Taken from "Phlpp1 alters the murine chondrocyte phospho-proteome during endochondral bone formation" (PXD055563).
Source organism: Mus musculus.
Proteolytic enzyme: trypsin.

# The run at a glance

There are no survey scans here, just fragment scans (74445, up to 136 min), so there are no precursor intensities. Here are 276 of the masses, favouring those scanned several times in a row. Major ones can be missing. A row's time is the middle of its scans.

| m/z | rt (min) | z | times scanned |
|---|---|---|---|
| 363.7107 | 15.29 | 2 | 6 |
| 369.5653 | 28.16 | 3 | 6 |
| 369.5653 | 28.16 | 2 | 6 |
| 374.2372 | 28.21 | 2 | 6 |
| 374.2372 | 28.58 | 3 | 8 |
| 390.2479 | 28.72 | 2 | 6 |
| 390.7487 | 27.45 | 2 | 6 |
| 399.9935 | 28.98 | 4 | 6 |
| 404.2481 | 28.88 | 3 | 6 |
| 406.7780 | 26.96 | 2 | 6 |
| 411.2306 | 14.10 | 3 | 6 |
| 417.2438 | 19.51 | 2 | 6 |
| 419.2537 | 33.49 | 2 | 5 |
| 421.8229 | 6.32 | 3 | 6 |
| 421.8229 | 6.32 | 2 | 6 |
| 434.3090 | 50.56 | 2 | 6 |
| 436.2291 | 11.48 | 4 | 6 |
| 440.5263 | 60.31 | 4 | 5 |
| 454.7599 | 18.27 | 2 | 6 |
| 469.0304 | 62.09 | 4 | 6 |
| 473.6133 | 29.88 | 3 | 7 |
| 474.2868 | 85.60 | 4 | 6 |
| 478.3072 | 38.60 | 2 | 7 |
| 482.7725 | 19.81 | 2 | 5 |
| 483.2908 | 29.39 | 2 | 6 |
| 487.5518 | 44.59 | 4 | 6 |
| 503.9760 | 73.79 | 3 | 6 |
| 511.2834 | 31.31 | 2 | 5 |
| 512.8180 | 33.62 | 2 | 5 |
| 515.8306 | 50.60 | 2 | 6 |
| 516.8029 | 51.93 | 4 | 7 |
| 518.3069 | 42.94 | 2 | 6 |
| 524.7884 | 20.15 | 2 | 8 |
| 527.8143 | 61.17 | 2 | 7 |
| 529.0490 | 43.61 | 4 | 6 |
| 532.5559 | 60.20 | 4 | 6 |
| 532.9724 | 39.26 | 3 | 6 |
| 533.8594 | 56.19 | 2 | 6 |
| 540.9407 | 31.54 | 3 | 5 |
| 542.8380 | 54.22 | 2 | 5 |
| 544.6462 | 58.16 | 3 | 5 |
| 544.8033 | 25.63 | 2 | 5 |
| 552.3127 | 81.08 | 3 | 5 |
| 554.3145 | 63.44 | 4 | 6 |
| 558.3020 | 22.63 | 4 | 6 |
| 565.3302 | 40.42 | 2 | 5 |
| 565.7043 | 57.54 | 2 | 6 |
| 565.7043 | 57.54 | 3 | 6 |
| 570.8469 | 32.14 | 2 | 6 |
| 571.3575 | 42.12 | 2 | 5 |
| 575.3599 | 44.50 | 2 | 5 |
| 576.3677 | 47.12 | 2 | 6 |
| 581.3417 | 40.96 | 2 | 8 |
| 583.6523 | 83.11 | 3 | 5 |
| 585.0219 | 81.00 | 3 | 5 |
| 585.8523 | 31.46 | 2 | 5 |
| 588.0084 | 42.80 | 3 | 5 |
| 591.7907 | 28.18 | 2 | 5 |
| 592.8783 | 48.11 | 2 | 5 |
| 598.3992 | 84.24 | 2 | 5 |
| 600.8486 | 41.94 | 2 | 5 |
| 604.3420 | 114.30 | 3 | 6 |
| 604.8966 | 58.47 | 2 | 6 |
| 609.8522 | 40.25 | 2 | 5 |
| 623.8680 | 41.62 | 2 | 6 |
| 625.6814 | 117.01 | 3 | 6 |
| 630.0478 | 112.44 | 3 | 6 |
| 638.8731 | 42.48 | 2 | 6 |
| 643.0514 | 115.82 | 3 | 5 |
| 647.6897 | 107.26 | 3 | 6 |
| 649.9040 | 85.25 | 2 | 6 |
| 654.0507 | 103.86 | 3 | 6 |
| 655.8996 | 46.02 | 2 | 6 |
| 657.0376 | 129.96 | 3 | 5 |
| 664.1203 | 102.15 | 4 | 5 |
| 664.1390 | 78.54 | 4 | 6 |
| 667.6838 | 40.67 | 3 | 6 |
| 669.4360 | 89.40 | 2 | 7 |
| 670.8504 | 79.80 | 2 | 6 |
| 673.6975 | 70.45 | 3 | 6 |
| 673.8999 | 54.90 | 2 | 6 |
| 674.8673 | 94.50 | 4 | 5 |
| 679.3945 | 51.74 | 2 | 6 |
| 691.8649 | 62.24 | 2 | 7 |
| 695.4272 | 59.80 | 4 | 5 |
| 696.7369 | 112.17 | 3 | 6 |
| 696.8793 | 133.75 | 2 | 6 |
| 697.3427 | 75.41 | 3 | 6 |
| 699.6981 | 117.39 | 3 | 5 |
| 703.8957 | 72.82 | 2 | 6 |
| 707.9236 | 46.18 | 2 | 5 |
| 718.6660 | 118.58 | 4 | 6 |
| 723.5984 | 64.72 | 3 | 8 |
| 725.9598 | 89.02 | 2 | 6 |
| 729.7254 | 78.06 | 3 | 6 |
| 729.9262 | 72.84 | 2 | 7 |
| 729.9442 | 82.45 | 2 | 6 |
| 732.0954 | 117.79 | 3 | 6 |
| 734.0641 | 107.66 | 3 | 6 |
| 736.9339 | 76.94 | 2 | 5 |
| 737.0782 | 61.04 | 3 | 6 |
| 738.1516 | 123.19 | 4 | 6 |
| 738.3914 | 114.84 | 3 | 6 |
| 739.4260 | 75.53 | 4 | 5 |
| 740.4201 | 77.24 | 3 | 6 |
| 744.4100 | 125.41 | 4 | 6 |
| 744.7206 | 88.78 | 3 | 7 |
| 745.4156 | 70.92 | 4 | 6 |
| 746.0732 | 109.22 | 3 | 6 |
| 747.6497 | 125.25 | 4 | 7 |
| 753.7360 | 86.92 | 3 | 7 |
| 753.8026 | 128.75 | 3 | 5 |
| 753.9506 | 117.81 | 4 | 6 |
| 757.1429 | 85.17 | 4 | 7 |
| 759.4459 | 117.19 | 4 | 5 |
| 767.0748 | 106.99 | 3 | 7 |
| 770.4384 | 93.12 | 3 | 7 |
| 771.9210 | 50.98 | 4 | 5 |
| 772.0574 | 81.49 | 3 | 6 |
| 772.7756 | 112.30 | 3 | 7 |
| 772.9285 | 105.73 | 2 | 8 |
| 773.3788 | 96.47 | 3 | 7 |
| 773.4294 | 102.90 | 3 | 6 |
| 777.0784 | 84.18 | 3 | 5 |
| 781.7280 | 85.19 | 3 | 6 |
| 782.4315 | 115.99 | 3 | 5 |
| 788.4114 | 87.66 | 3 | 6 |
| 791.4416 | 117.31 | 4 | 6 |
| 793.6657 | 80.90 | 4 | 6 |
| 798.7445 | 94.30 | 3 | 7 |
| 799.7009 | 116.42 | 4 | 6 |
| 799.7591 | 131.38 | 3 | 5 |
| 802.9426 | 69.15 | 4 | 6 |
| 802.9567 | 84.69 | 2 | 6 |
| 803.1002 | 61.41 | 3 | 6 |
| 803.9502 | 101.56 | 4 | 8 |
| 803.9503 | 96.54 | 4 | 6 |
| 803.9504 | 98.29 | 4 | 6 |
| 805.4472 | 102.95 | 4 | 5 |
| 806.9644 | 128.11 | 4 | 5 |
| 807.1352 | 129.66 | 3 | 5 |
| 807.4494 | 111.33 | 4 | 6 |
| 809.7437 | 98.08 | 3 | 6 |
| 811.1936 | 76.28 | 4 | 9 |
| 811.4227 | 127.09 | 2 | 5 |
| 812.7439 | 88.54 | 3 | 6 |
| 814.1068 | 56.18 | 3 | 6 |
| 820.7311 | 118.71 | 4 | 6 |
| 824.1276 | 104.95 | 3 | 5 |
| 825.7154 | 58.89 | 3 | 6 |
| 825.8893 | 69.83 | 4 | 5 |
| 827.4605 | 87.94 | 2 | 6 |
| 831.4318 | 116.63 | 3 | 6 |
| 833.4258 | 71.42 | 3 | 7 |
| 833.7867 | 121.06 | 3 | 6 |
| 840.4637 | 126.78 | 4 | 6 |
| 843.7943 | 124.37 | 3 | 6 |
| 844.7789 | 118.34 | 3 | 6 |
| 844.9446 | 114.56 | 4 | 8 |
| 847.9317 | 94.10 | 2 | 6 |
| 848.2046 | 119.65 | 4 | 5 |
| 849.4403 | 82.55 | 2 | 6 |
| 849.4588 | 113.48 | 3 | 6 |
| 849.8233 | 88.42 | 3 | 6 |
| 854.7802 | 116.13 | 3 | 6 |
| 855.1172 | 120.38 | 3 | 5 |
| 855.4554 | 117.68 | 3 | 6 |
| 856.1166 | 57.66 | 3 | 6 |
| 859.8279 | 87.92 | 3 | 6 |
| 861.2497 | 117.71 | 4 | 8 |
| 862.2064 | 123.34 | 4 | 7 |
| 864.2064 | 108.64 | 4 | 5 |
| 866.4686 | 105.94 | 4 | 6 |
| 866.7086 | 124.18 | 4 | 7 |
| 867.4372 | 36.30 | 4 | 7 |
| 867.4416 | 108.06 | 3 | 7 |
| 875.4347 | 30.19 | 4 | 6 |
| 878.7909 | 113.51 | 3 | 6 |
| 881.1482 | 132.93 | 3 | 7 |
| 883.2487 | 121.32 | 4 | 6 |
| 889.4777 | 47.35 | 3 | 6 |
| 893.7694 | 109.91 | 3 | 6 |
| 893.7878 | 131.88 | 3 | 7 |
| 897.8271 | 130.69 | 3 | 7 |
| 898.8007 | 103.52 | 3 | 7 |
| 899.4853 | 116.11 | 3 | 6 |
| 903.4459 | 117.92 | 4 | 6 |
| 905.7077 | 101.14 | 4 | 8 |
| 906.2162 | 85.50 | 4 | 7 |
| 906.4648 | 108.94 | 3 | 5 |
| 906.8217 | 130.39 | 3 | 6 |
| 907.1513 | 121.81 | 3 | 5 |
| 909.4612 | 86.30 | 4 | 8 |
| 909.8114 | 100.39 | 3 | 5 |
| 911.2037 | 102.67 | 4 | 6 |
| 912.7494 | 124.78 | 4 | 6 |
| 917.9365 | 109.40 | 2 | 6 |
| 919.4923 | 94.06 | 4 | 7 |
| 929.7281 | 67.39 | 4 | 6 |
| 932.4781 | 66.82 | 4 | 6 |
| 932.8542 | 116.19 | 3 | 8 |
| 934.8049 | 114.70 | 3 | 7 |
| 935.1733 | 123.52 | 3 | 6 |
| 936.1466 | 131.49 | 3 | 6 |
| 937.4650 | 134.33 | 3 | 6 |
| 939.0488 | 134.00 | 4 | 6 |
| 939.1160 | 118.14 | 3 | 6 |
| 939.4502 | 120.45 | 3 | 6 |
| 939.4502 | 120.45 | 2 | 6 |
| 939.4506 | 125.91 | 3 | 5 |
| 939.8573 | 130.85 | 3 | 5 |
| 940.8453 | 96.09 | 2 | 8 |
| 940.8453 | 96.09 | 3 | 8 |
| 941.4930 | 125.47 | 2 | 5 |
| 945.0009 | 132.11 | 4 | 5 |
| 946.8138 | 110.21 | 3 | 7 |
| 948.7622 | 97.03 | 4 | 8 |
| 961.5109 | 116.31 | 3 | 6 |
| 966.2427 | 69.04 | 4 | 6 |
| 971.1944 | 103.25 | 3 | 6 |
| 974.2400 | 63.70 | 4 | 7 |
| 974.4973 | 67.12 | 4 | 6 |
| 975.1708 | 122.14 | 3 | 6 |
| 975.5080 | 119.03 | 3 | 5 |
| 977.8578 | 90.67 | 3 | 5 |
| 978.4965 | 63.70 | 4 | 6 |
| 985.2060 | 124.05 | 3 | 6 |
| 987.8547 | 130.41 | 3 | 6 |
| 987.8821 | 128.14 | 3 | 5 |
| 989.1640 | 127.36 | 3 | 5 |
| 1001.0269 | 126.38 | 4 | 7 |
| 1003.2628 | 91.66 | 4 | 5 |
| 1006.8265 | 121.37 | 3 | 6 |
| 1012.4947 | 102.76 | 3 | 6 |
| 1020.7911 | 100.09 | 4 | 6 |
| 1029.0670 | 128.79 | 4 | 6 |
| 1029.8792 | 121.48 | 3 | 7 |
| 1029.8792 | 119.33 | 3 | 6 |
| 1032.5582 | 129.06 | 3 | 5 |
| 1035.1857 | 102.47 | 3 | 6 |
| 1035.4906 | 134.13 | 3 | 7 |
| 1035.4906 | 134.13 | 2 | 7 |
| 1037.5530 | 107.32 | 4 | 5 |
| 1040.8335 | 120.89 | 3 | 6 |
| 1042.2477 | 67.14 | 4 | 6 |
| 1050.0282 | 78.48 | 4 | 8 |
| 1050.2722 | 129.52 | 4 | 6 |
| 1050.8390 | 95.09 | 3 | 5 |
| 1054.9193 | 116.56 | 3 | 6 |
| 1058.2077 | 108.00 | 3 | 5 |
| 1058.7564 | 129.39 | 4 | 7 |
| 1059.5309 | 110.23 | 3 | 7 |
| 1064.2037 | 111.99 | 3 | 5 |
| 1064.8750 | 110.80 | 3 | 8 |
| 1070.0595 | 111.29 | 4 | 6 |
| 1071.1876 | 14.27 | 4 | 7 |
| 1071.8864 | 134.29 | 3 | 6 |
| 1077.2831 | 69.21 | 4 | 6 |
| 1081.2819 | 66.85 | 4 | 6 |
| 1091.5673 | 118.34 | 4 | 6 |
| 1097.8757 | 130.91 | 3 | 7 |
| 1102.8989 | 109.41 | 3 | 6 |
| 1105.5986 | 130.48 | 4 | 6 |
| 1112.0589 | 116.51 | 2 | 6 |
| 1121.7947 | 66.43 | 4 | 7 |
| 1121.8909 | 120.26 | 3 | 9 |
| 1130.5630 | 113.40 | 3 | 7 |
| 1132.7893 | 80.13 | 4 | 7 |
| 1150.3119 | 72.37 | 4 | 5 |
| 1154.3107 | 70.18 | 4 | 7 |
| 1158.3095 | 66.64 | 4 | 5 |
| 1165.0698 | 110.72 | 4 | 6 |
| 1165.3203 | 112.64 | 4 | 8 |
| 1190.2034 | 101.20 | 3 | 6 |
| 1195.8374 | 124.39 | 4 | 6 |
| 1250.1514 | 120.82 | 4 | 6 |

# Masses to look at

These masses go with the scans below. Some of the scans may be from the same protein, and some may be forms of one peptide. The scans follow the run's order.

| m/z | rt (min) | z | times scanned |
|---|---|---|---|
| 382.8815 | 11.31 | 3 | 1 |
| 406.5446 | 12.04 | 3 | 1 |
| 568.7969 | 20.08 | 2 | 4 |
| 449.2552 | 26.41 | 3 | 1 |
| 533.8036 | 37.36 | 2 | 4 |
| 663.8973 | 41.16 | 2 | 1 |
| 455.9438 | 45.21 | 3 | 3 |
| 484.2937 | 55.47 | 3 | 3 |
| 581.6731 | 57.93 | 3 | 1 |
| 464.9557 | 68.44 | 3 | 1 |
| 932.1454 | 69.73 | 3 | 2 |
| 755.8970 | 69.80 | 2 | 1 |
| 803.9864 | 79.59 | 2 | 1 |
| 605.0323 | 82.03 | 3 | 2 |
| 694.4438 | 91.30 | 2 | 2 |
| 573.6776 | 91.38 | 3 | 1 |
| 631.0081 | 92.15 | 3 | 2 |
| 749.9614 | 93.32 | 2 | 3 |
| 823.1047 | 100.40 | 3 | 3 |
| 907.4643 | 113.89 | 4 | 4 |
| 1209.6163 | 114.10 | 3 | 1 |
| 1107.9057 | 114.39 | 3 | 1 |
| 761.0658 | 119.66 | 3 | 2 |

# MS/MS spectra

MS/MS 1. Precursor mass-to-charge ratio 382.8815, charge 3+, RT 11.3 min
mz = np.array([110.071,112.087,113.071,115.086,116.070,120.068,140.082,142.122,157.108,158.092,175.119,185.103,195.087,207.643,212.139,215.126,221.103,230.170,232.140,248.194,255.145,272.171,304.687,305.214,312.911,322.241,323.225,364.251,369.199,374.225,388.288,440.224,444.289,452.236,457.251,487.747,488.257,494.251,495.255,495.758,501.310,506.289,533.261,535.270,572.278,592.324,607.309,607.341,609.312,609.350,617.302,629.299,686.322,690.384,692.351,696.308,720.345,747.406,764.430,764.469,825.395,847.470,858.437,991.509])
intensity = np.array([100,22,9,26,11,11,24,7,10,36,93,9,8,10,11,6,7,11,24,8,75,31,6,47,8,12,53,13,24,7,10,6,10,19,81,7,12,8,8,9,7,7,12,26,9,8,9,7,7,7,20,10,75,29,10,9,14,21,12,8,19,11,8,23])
Call: [TMTpro]-RGGDGQPR - 0.99
Protein: Tudor domain-containing protein 3 (Tdrd3, Q91W18)
Assigned peaks:
imm(R-NH3) 112.087
y1-H2O 157.108
y1-NH3 158.092
y1 175.119
y2-NH3 255.145
y2 272.171
intact tag 305.214
y4-NH3 440.224
y4 457.251
b2-NH3 501.310
y5 572.278
y6 629.299
y7 686.322
b4 690.384
b5 747.406
b6-NH3 858.437

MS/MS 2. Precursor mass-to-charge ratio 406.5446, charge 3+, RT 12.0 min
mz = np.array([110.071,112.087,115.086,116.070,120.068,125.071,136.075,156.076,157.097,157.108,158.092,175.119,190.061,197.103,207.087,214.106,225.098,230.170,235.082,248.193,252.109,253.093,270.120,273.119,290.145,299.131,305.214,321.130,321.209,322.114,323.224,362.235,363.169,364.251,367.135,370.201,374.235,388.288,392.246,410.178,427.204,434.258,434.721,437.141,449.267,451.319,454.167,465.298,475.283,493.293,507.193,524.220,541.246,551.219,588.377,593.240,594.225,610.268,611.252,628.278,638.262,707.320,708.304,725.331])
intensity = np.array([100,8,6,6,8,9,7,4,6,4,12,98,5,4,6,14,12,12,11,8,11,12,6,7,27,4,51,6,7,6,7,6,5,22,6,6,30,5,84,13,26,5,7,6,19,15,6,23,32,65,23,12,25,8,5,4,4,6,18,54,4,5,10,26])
Call: [TMTpro]-STPSNHDR - 0.99
Protein: Partitioning defective 3 homolog (Pard3, Q99NH2)
Assigned peaks:
imm(H) 110.071
imm(R-NH3) 112.087
y1-H2O 157.108
y1-NH3 158.092
y1 175.119
y3++ 214.106
internal HD-CO 225.098
internal NH 252.109
internal HD 253.093
y2-NH3 273.119
y2 290.145
intact tag 305.214
y6++ 363.169
a1 364.251
internal NHD 367.135
b1 392.246
y3-NH3 410.178
y3 427.204
internal SNHD 454.167
a2 465.298
b2-H2O 475.283
b2 493.293
y4-NH3 524.220
y4 541.246
internal PSNHD 551.219
y5-H2O 610.268
y5-NH3 611.252
y5 628.278
y6-H2O 707.320
y6-NH3 708.304
y6 725.331

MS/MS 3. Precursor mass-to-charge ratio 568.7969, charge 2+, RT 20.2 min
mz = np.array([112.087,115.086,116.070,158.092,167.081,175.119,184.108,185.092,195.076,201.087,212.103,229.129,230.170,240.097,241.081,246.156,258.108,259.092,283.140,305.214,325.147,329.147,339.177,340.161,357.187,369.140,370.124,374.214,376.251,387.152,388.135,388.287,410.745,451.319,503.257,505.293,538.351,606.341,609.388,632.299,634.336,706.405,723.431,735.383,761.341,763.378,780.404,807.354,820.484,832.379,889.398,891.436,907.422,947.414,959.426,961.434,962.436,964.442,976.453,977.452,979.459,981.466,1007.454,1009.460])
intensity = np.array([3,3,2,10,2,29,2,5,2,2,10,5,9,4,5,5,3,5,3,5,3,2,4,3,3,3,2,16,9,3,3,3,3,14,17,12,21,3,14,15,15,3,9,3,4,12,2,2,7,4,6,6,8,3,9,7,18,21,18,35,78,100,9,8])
Call: [TMTpro]-AEEEQAR - 0.90
Protein: Golgin subfamily A member 2 (Golga2, Q921M4)
Assigned peaks:
imm(R-NH3) 112.087
y1-NH3 158.092
y1 175.119
y2-NH3 229.129
y2 246.156
intact tag 305.214
internal EQA 329.147
y3-NH3 357.187
internal EEQ-H2O 369.140
internal EEE-H2O 370.124
y3 374.214
b1 376.251
internal EEQ 387.152
internal EEE 388.135
y4 503.257
b2 505.293
a3 606.341
y5 632.299
b3 634.336
a4 735.383
y6 761.341
b4 763.378
b5 891.436

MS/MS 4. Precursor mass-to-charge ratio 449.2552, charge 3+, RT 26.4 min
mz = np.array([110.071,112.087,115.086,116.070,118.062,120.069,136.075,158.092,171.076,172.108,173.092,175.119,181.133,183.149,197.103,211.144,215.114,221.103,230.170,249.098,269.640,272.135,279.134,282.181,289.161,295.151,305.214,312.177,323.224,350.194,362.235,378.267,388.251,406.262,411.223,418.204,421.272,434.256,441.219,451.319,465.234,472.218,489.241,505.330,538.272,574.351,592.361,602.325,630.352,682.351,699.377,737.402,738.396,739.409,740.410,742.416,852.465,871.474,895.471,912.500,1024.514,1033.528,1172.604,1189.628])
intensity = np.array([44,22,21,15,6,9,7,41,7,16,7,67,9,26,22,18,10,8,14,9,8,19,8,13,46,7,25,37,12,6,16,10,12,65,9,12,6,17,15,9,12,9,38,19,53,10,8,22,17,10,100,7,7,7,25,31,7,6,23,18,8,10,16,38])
Call: [TMTpro]-EGRPLAEGGR - 0.99
Protein: Transcription factor SOX-9 (Sox9, Q04887)
Assigned peaks:
imm(R-NH3) 112.087
y1-NH3 158.092
y1 175.119
internal PL-CO 183.149
internal PL 211.144
y2-NH3 215.114
y3-NH3 272.135
internal PLA 282.181
y3 289.161
intact tag 305.214
y7++ 350.194
a1 406.262
internal PLAE 411.223
y4 418.204
b1 434.256
y5-NH3 472.218
y5 489.241
y6 602.325
b3-NH3 630.352
y7-NH3 682.351
y7 699.377
y9-NH3 895.471
y9 912.500

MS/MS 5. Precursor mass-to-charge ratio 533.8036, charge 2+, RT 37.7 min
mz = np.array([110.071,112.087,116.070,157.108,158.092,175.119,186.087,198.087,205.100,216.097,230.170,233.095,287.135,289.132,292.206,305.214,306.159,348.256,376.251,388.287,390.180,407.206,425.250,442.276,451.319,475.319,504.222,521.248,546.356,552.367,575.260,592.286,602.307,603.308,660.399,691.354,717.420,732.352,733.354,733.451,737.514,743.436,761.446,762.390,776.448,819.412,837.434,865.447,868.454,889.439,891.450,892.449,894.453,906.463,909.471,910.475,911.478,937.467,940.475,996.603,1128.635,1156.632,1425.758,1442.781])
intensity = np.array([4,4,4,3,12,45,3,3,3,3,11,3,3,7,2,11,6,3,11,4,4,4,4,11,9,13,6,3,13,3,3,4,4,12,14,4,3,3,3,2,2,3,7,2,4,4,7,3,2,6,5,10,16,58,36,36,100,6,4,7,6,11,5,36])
Call: [TMTpro]-AVANTMR - 0.99
Protein: T-complex protein 1 subunit epsilon (Cct5, P80316)
Assigned peaks:
imm(R-NH3) 112.087
y1-H2O 157.108
y1-NH3 158.092
y1 175.119
internal ANT 287.135
y2-NH3 289.132
intact tag 305.214
y2 306.159
a1 348.256
b1 376.251
y3-NH3 390.180
y3 407.206
b2 475.319
y4-NH3 504.222
y4 521.248
b3 546.356
y5-NH3 575.260
y5 592.286
b4 660.399
y6 691.354
a5 733.451
b5-H2O 743.436
b5 761.446

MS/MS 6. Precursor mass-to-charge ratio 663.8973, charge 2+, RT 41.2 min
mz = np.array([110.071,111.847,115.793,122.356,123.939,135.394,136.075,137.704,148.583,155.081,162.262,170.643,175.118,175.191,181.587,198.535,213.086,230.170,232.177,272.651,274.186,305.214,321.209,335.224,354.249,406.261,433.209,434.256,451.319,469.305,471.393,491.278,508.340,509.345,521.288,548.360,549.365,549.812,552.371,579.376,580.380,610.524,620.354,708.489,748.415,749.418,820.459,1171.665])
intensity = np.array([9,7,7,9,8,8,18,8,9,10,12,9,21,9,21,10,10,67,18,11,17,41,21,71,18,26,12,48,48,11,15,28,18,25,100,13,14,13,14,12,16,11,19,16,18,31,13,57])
Call: [TMTpro]-TDVQAGK[TMTpro] - 0.85
Protein: Transcription factor SOX-9 (Sox9, Q04887)
Assigned peaks:
intact tag 305.214
b1 406.261
y1 451.319
y2 508.340
b2 521.288
y3 579.376
b3 620.354
b4 748.415

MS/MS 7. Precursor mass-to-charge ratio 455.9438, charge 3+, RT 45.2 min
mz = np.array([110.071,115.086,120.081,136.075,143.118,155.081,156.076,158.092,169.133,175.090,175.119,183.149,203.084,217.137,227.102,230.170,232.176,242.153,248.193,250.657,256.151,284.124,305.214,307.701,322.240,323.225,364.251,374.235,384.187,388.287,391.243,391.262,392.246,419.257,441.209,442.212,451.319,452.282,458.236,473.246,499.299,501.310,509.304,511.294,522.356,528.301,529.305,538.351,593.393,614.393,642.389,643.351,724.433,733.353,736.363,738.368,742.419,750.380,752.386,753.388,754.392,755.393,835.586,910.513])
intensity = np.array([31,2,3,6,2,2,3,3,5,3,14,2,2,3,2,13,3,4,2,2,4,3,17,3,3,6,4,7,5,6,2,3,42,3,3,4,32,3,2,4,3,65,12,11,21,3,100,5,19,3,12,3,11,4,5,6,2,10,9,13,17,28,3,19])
Call: [TMTpro]-SHIMAAK[TMTpro] - 0.99
Protein: T-complex protein 1 subunit epsilon (Cct5, P80316)
Assigned peaks:
imm(H) 110.071
internal MA-CO 175.090
internal MA 203.084
b2-H2O++ 256.151
intact tag 305.214
a1 364.251
b1 392.246
y1 451.319
a2 501.310
b2-H2O 511.294
y2 522.356
b2 529.305
y3 593.393
a3 614.393
b3 642.389
y4 724.433

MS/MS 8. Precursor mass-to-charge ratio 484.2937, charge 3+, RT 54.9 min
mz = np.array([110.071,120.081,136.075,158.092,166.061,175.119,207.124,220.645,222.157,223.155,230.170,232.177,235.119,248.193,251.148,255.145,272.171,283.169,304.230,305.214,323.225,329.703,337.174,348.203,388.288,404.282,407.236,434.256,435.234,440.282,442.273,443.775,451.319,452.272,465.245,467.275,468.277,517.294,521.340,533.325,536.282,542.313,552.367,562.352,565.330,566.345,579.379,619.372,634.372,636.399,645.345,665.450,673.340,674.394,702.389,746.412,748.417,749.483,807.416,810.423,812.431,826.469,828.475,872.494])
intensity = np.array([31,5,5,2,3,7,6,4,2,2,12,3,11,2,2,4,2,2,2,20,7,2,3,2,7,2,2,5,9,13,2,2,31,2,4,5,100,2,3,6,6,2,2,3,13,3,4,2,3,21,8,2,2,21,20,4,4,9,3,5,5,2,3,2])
Call: [TMTpro]-YPHLGQK[TMTpro] - 0.99
Protein: cAMP-regulated phosphoprotein 19 (Arpp19, P56212)
Assigned peaks:
imm(H) 110.071
imm(Y) 136.075
internal PH-CO 207.124
internal HL-CO 223.155
internal PH 235.119
internal HL 251.148
intact tag 305.214
internal PHL 348.203
a1 440.282
y5++ 443.775
y1 451.319
b1 468.277
y2-NH3 562.352
b2 565.330
y2 579.379
y3-NH3 619.372
y3 636.399
a3 674.394
b3 702.389
y4 749.483
b5 872.494

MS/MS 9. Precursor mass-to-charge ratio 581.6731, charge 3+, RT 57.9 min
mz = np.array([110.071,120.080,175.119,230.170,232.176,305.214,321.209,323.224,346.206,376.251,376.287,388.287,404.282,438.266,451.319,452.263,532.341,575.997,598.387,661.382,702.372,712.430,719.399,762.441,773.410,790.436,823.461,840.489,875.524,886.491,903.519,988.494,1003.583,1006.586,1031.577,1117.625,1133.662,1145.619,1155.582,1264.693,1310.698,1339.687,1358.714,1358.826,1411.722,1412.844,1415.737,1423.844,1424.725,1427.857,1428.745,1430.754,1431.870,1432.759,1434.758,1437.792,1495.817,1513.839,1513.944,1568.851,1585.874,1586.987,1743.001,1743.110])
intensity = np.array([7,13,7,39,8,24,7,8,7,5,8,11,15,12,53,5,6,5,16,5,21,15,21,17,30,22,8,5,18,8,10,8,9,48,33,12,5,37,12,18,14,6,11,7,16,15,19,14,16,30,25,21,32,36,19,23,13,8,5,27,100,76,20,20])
Call: [TMTpro]-REEAIQNFK[TMTpro] - 0.99
Protein: Transcription elongation regulator 1 (Tcerg1, Q8CGF7)
Assigned peaks:
imm(F) 120.080
intact tag 305.214
y1 451.319
b5++ 452.263
parent-NH3+++ 575.997
y2 598.387
b3-NH3 702.372
y3 712.430
b3 719.399
a4 762.441
b4-NH3 773.410
b4 790.436
y4-NH3 823.461
y4 840.489
a5 875.524
b5-NH3 886.491
b5 903.519
a6 1003.583
b6 1031.577
a7 1117.625
b7 1145.619
y8-H2O 1264.693
parent 1743.001

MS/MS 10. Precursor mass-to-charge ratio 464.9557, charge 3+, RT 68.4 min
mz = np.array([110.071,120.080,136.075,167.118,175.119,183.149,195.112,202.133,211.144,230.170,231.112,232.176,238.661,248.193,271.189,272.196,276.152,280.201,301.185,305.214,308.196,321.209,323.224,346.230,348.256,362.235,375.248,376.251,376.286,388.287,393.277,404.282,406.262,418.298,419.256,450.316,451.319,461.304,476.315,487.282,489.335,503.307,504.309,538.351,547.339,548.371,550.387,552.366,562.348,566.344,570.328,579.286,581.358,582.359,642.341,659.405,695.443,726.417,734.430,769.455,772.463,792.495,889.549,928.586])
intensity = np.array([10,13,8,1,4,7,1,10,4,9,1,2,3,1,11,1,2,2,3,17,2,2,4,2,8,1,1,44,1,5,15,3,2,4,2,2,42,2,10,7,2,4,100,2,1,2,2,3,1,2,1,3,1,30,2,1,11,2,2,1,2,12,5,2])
Call: [TMTpro]-AQPPLMK[TMTpro] - 0.99
Protein: Actin-related protein 10 (Actr10, Q9QZB7)
Assigned peaks:
internal PP-CO 167.118
internal PL-CO 183.149
internal PP 195.112
internal PL 211.144
intact tag 305.214
internal PPL 308.196
a1 348.256
b1 376.251
y1 451.319
a2 476.315
b2-NH3 487.282
b2 504.309
y2 582.359
y3 695.443
y4 792.495
y5 889.549

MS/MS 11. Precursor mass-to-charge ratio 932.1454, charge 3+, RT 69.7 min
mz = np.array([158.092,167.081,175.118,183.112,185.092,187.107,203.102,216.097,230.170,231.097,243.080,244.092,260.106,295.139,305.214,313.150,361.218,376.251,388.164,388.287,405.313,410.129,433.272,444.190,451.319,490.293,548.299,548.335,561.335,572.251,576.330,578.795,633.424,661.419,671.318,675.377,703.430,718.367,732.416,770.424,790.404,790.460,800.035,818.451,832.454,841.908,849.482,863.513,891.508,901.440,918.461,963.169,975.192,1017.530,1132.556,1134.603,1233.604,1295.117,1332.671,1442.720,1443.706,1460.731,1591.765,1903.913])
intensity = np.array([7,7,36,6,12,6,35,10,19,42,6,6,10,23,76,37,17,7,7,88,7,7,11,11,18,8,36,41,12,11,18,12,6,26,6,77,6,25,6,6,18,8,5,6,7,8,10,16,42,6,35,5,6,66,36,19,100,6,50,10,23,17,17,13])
Call: unidentified

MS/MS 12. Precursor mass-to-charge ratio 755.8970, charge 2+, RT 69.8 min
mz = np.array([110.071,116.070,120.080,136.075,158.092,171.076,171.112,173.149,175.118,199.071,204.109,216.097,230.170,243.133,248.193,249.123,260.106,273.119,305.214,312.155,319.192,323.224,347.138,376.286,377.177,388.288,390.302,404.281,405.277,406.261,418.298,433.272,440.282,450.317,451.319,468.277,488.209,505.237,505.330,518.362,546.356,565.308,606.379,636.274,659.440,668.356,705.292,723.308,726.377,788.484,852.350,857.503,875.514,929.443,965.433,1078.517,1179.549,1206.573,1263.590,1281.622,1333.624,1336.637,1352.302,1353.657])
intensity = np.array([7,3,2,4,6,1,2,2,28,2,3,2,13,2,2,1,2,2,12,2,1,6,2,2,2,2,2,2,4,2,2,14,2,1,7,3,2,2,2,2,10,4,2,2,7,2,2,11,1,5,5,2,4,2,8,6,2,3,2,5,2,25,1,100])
Call: [TMTpro]-QILESMQSDR - 0.99
Protein: Golgin subfamily A member 2 (Golga2, Q921M4)
Assigned peaks:
y1-NH3 158.092
y1 175.118
y2-NH3 273.119
intact tag 305.214
internal SMQ 347.138
y3 377.177
a1 405.277
b1 433.272
y4-NH3 488.209
y4 505.237
a2 518.362
b2 546.356
y5 636.274
b3 659.440
y6-H2O 705.292
y6 723.308
b4 788.484
y7 852.350
b5-H2O 857.503
b5 875.514
y8 965.433
y9 1078.517

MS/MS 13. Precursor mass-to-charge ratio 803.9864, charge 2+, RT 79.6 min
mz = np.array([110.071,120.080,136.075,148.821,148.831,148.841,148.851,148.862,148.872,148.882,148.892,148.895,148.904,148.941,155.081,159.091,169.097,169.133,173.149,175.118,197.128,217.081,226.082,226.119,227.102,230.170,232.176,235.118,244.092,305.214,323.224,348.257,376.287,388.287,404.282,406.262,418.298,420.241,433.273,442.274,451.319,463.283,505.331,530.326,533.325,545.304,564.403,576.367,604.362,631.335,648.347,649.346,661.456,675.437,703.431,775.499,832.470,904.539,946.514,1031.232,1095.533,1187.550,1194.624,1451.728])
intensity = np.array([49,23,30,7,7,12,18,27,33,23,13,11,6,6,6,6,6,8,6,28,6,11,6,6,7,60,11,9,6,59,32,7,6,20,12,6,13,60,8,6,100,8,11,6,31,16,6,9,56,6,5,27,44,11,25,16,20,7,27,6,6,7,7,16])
Call: [TMTpro]-DLAVENPIK[TMTpro] - 0.99
Protein: Mitochondrial chaperone BCS1 (Bcs1l, Q9CZP5)
Assigned peaks:
intact tag 305.214
b1 420.241
y1 451.319
a2 505.331
b2 533.325
y2 564.403
a3 576.367
b3 604.362
y3 661.456
a4 675.437
b4 703.431
y4 775.499
b5 832.470
y5 904.539
b6 946.514

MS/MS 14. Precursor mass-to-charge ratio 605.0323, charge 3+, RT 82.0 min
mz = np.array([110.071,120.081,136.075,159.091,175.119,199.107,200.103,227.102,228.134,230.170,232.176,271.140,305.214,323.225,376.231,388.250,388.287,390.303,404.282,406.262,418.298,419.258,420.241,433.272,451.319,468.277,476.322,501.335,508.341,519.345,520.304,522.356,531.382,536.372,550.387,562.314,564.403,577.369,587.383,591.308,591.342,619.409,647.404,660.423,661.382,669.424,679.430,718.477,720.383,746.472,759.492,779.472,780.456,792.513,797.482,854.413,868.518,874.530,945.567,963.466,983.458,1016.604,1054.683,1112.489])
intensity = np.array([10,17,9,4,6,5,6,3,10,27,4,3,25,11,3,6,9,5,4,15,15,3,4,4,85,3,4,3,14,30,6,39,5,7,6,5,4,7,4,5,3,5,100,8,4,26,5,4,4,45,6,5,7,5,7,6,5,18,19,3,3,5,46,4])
Call: [TMTpro]-TLQVQAAQFAK[TMTpro] - 0.99
Protein: Biogenesis of lysosome-related organelles complex 1 subunit 1 (Bloc1s1, O55102)
Assigned peaks:
imm(F) 120.081
internal QA 200.103
internal QV 228.134
internal QAA 271.140
intact tag 305.214
b1 406.262
y1 451.319
b2-H2O 501.335
b2 519.345
y2 522.356
a3 619.409
b3 647.404
y3 669.424
a4 718.477
b4 746.472
y4-H2O 779.472
y4-NH3 780.456
y4 797.482
y5 868.518
b5 874.530
b6 945.567
b7 1016.604

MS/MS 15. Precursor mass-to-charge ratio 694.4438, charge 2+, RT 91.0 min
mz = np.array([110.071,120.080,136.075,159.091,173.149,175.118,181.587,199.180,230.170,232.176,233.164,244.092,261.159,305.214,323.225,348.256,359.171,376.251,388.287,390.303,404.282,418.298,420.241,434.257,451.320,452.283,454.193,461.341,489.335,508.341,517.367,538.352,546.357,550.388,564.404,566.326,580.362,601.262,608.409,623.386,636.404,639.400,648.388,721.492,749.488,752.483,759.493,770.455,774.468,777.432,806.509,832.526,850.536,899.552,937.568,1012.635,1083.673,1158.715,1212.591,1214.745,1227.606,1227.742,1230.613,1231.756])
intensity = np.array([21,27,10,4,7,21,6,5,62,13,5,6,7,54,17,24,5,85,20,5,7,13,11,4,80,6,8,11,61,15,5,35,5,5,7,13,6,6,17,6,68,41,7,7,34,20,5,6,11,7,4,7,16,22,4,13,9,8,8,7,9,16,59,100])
Call: [TMTpro]-ALFLTSK[TMTpro] - 0.99
Protein: Integrin alpha-5 (Itga5, P11688)
Assigned peaks:
imm(F) 120.080
internal LF-CO 233.164
internal LF 261.159
intact tag 305.214
a1 348.256
b1 376.251
y1 451.320
a2 461.341
b2 489.335
y2 538.352
a3 608.409
b3 636.404
y3 639.400
a4 721.492
b4 749.488
y4 752.483
b5-H2O 832.526
b5 850.536
y5 899.552
b6 937.568
y6 1012.635

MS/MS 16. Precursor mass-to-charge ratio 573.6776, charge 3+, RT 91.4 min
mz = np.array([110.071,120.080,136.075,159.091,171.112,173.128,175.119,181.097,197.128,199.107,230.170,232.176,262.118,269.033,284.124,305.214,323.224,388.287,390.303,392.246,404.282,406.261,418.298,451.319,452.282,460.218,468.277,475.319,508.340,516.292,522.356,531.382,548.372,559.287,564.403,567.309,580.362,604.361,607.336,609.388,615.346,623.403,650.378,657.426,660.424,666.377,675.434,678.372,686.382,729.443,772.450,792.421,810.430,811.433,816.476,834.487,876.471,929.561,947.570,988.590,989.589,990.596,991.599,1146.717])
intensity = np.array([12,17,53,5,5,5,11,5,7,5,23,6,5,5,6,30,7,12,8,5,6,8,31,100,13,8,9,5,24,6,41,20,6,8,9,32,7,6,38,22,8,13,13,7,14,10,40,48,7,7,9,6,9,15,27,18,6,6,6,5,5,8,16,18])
Call: [TMTpro]-ILESSLYSAK[TMTpro] - 0.99
Protein: Integrin alpha-5 (Itga5, P11688)
Assigned peaks:
imm(Y) 136.075
intact tag 305.214
a1 390.303
b1 418.298
y1 451.319
y2 522.356
b2 531.382
y3 609.388
b3 660.424
b4-H2O 729.443
y4 772.450
b5-H2O 816.476
b5 834.487
b6-H2O 929.561
b6 947.570

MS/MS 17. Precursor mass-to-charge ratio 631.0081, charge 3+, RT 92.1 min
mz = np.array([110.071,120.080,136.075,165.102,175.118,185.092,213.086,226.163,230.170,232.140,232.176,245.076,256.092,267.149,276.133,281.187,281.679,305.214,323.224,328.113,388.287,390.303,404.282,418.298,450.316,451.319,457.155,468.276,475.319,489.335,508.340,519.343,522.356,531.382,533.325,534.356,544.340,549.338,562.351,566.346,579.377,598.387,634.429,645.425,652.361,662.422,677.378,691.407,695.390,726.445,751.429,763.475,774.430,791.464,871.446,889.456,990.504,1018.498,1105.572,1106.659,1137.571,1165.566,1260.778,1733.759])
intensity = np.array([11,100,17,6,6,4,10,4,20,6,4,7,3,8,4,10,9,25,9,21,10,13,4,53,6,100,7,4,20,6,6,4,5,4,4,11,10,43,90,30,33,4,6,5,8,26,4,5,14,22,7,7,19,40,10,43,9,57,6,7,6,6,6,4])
Call: [TMTpro]-LGSPDDEFFQK[TMTpro] - 0.99
Protein: Syntaxin-4 (Stx4, P70452)
Assigned peaks:
imm(F) 120.080
internal SP 185.092
internal PD 213.086
y1++ 226.163
internal DE 245.076
internal FQ 276.133
y2-NH3++ 281.679
intact tag 305.214
internal PDD 328.113
a1 390.303
b1 418.298
y1 451.319
internal PDDE 457.155
b2 475.319
a3 534.356
b3-H2O 544.340
b3 562.351
y2 579.377
y3 726.445
b5 774.430
b6-H2O 871.446
b6 889.456
a7 990.504
b7 1018.498
a8 1137.571
b8 1165.566

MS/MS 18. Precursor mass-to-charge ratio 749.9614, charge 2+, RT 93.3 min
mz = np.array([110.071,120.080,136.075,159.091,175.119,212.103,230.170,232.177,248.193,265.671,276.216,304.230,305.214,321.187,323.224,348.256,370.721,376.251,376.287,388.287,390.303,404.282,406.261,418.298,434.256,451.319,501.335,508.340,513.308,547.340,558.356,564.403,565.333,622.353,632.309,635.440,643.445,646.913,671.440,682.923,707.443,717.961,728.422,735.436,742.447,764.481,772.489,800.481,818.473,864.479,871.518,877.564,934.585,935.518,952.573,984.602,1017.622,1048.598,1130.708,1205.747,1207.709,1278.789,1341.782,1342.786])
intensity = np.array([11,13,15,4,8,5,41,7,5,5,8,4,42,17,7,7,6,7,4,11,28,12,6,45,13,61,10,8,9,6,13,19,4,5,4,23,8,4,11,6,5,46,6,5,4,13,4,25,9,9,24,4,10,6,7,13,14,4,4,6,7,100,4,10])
Call: [TMTpro]-LM[Oxidation]GLEALK[TMTpro] - 0.99
Protein: T-complex protein 1 subunit epsilon (Cct5, P80316)
Assigned peaks:
intact tag 305.214
a1 390.303
b1 418.298
y1 451.319
b2-CH4SO 501.335
b3-CH4SO 558.356
y2 564.403
b2 565.333
b3 622.353
y3 635.440
b4-CH4SO 671.440
a4 707.443
parent-CH4SO++ 717.961
b4 735.436
y4 764.481
b5-CH4SO 800.481
b5 864.479
b6-CH4SO 871.518
y5 877.564
y6 934.585
b6 935.518
b7-CH4SO 984.602
y7-CH4SO 1017.622
b7 1048.598

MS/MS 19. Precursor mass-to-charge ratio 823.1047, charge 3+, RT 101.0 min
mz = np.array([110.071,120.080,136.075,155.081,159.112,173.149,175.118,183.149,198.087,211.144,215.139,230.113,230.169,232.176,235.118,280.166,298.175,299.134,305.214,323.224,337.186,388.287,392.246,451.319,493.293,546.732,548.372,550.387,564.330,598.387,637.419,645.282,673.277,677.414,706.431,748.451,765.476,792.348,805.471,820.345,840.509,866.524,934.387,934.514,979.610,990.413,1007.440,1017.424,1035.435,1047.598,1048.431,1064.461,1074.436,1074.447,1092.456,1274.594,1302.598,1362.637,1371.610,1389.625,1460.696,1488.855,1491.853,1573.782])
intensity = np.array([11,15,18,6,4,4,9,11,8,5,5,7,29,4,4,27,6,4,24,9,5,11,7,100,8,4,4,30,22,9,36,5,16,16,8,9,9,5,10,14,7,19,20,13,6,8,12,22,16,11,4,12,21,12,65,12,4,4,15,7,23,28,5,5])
Call: REEEEFNTGPLSVLTQSVK[TMTpro] - 0.99
Protein: Small nuclear ribonucleoprotein Sm D2 (Snrpd2, P62317)
Assigned peaks:
imm(F) 120.080
internal GP 155.081
internal PL-CO 183.149
internal PL 211.144
internal LT 215.139
internal TQ 230.113
internal PLS-H2O 280.166
internal PLS 298.175
intact tag 305.214
y1 451.319
b9++ 546.732
y2 550.387
y3 637.419
a5 645.282
b5 673.277
y4-NH3 748.451
y4 765.476
a6 792.348
b6 820.345
y5 866.524
b7 934.387
y6 979.610
a8 1007.440
b8-H2O 1017.424
b8 1035.435
a9 1064.461
b9-H2O 1074.447
b9 1092.456
a11 1274.594
b11 1302.598
b12-H2O 1371.610
b12 1389.625

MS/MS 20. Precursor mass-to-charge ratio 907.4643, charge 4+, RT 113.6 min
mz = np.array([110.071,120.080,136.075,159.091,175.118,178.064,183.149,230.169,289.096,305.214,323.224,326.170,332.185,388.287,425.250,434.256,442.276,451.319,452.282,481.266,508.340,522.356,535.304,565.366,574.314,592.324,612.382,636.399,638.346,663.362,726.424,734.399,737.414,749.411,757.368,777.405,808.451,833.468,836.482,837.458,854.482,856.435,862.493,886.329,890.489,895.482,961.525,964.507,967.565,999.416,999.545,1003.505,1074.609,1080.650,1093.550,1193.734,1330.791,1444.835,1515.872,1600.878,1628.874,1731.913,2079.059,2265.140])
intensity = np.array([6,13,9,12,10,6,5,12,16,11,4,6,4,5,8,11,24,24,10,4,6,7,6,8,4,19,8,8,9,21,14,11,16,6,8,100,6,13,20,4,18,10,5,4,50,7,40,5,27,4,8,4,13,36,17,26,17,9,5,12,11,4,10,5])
Call: [TMTpro]-ETGANLAIC[Carbamidomethyl]QWGFDDEANHLLLQNGLPAVR - 0.99
Protein: T-complex protein 1 subunit epsilon (Cct5, P80316)
Assigned peaks:
imm(H) 110.071
imm(F) 120.080
imm(W) 159.091
y1 175.118
internal C[Carbamidomethyl]Q 289.096
intact tag 305.214
y4-NH3 425.250
b1 434.256
y4 442.276
b2 535.304
b3-H2O 574.314
b3 592.324
y6 612.382
b4 663.362
y7 726.424
a5 749.411
b5 777.405
y8-NH3 837.458
y8 854.482
a6 862.493
b6 890.489
b7 961.525
y9 967.565
b8 1074.609
y10 1080.650
y11 1193.734
y12 1330.791
y13 1444.835
y14 1515.872
y19 2079.059
y20 2265.140

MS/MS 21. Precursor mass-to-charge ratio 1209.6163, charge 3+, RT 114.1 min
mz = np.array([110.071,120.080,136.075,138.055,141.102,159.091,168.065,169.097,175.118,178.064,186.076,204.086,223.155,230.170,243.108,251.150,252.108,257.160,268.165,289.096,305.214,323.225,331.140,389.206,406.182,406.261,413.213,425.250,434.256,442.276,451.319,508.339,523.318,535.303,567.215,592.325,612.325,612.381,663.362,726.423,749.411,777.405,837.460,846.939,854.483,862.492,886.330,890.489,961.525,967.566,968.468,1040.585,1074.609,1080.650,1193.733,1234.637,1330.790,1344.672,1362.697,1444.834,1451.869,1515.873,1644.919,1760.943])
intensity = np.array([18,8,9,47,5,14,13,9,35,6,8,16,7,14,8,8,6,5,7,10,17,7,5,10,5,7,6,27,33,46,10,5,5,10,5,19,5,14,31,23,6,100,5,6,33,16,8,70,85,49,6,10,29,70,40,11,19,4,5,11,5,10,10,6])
Same neutral mass as scan 20, in a different charge state and at about the same time. Shared peaks include that scan's y7, y8, y9, y10, y11, y12, y13 and y14.
Call: [TMTpro]-ETGANLAIC[Carbamidomethyl]QWGFDDEANHLLLQNGLPAVR - 0.99
Protein: T-complex protein 1 subunit epsilon (Cct5, P80316)
Assigned peaks:
imm(H) 110.071
imm(F) 120.080
internal PA-CO 141.102
imm(W) 159.091
internal PA 169.097
y1 175.118
internal HL-CO 223.155
internal QN 243.108
internal HL 251.150
internal NH 252.108
y2-NH3 257.160
internal GLP 268.165
internal C[Carbamidomethyl]Q 289.096
intact tag 305.214
a1 406.261
internal LQNG 413.213
y4-NH3 425.250
b1 434.256
y4 442.276
b2 535.303
b3 592.325
y6 612.381
b4 663.362
y7 726.423
a5 749.411
b5 777.405
y8-NH3 837.460
y8 854.483
a6 862.492
b6 890.489
b7 961.525
y9 967.566
b8 1074.609
y10 1080.650
y11 1193.733
b9 1234.637
y12 1330.790
b10 1362.697
y13 1444.834
y14 1515.873
y15 1644.919

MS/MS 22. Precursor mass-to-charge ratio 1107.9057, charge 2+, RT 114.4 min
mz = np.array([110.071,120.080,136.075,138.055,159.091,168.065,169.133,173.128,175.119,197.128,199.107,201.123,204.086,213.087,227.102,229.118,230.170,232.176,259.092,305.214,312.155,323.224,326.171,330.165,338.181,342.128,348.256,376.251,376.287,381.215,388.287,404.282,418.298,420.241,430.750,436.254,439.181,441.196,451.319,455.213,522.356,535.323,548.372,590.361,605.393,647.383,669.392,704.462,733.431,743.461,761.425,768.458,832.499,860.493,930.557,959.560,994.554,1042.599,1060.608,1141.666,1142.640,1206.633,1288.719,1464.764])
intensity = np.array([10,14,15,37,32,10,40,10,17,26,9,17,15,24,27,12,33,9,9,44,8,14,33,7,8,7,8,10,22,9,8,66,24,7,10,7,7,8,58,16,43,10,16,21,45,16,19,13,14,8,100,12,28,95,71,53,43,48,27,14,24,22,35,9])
Call: unknown

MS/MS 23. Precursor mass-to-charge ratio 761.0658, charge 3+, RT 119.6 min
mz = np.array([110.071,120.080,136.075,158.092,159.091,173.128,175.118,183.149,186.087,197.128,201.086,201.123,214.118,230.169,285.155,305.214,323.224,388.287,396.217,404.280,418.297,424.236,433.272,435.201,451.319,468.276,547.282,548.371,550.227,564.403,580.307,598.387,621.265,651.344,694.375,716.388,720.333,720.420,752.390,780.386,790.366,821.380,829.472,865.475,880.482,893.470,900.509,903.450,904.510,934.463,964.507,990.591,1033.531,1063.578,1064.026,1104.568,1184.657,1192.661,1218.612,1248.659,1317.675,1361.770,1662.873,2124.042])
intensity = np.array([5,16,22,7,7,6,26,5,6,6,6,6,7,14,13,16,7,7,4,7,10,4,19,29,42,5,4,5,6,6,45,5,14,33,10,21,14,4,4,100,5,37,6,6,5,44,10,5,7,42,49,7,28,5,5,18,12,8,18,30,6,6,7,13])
Call: [TMTpro]-QM[Oxidation]AEIAVNAVLTVADMER - 0.99
Protein: T-complex protein 1 subunit epsilon (Cct5, P80316)
Assigned peaks:
y1-NH3 158.092
internal TV-CO 173.128
y1 175.118
internal NA 186.087
internal AE 201.086
internal TV 201.123
internal VN 214.118
internal AVN 285.155
intact tag 305.214
b1 433.272
y3 435.201
y4 550.227
b2 580.307
y5 621.265
b3 651.344
b4-CH4SO 716.388
y6 720.333
a4 752.390
b4 780.386
y7 821.380
b5-CH4SO 829.472
a5 865.475
b5 893.470
b6-CH4SO 900.509
y8 934.463
b6 964.507
y9 1033.531
b7 1063.578
y10 1104.568
b9-CH4SO 1184.657
y11 1218.612
b9 1248.659
y12 1317.675

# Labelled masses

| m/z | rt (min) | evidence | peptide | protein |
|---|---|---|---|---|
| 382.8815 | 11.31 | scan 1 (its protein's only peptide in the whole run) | [TMTpro]-RGGDGQPR | Tdrd3 (rests on one peptide) |
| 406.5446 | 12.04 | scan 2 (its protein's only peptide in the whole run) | [TMTpro]-STPSNHDR | Pard3 (rests on one peptide) |
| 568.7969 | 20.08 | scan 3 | [TMTpro]-AEEEQAR | Golga2 |
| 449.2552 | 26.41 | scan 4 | [TMTpro]-EGRPLAEGGR | Sox9 |
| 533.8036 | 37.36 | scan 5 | [TMTpro]-AVANTMR | Cct5 |
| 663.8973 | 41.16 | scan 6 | [TMTpro]-TDVQAGK[TMTpro] | Sox9 |
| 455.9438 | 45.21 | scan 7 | [TMTpro]-SHIMAAK[TMTpro] | Cct5 |
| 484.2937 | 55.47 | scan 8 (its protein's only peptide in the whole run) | [TMTpro]-YPHLGQK[TMTpro] | Arpp19 (rests on one peptide) |
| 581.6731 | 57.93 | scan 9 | [TMTpro]-REEAIQNFK[TMTpro] | Tcerg1 |
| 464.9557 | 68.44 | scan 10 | [TMTpro]-AQPPLMK[TMTpro] | Actr10 |
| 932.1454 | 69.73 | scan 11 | not assigned | - |
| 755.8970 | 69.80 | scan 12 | [TMTpro]-QILESMQSDR | Golga2 |
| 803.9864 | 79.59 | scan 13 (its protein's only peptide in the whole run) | [TMTpro]-DLAVENPIK[TMTpro] | Bcs1l (rests on one peptide) |
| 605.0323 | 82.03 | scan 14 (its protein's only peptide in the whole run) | [TMTpro]-TLQVQAAQFAK[TMTpro] | Bloc1s1 (rests on one peptide) |
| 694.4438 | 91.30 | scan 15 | [TMTpro]-ALFLTSK[TMTpro] | Itga5 |
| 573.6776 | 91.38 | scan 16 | [TMTpro]-ILESSLYSAK[TMTpro] | Itga5 |
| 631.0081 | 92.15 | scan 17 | [TMTpro]-LGSPDDEFFQK[TMTpro] | Stx4 |
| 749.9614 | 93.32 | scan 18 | [TMTpro]-LM[Oxidation]GLEALK[TMTpro] | Cct5 |
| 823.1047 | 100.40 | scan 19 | REEEEFNTGPLSVLTQSVK[TMTpro] | Snrpd2 |
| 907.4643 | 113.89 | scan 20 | [TMTpro]-ETGANLAIC[Carbamidomethyl]QWGFDDEANHLLLQNGLPAVR | Cct5 |
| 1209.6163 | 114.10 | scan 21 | [TMTpro]-ETGANLAIC[Carbamidomethyl]QWGFDDEANHLLLQNGLPAVR | Cct5 |
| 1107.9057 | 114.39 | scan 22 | not assigned | - |
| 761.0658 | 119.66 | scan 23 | [TMTpro]-QM[Oxidation]AEIAVNAVLTVADMER | Cct5 |

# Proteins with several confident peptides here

- Scans 3 and 12: 2 peptides of Golgin subfamily A member 2 (Golga2, Q921M4). These scans cover residues 523-532 and 744-750 of its 999 residues.
- Scans 4 and 6: 2 peptides of Transcription factor SOX-9 (Sox9, Q04887). These scans cover residues 243-249 and 255-264 of its 507 residues.
- Scans 5, 7, 18, 20, 21 and 23: 5 peptides of T-complex protein 1 subunit epsilon (Cct5, P80316). These scans cover residues 28-49, 184-201 and 294-323 of its 541 residues.
- Scans 15 and 16: 2 peptides of Integrin alpha-5 (Itga5, P11688). These scans cover residues 123-132 and 563-569 of its 1053 residues.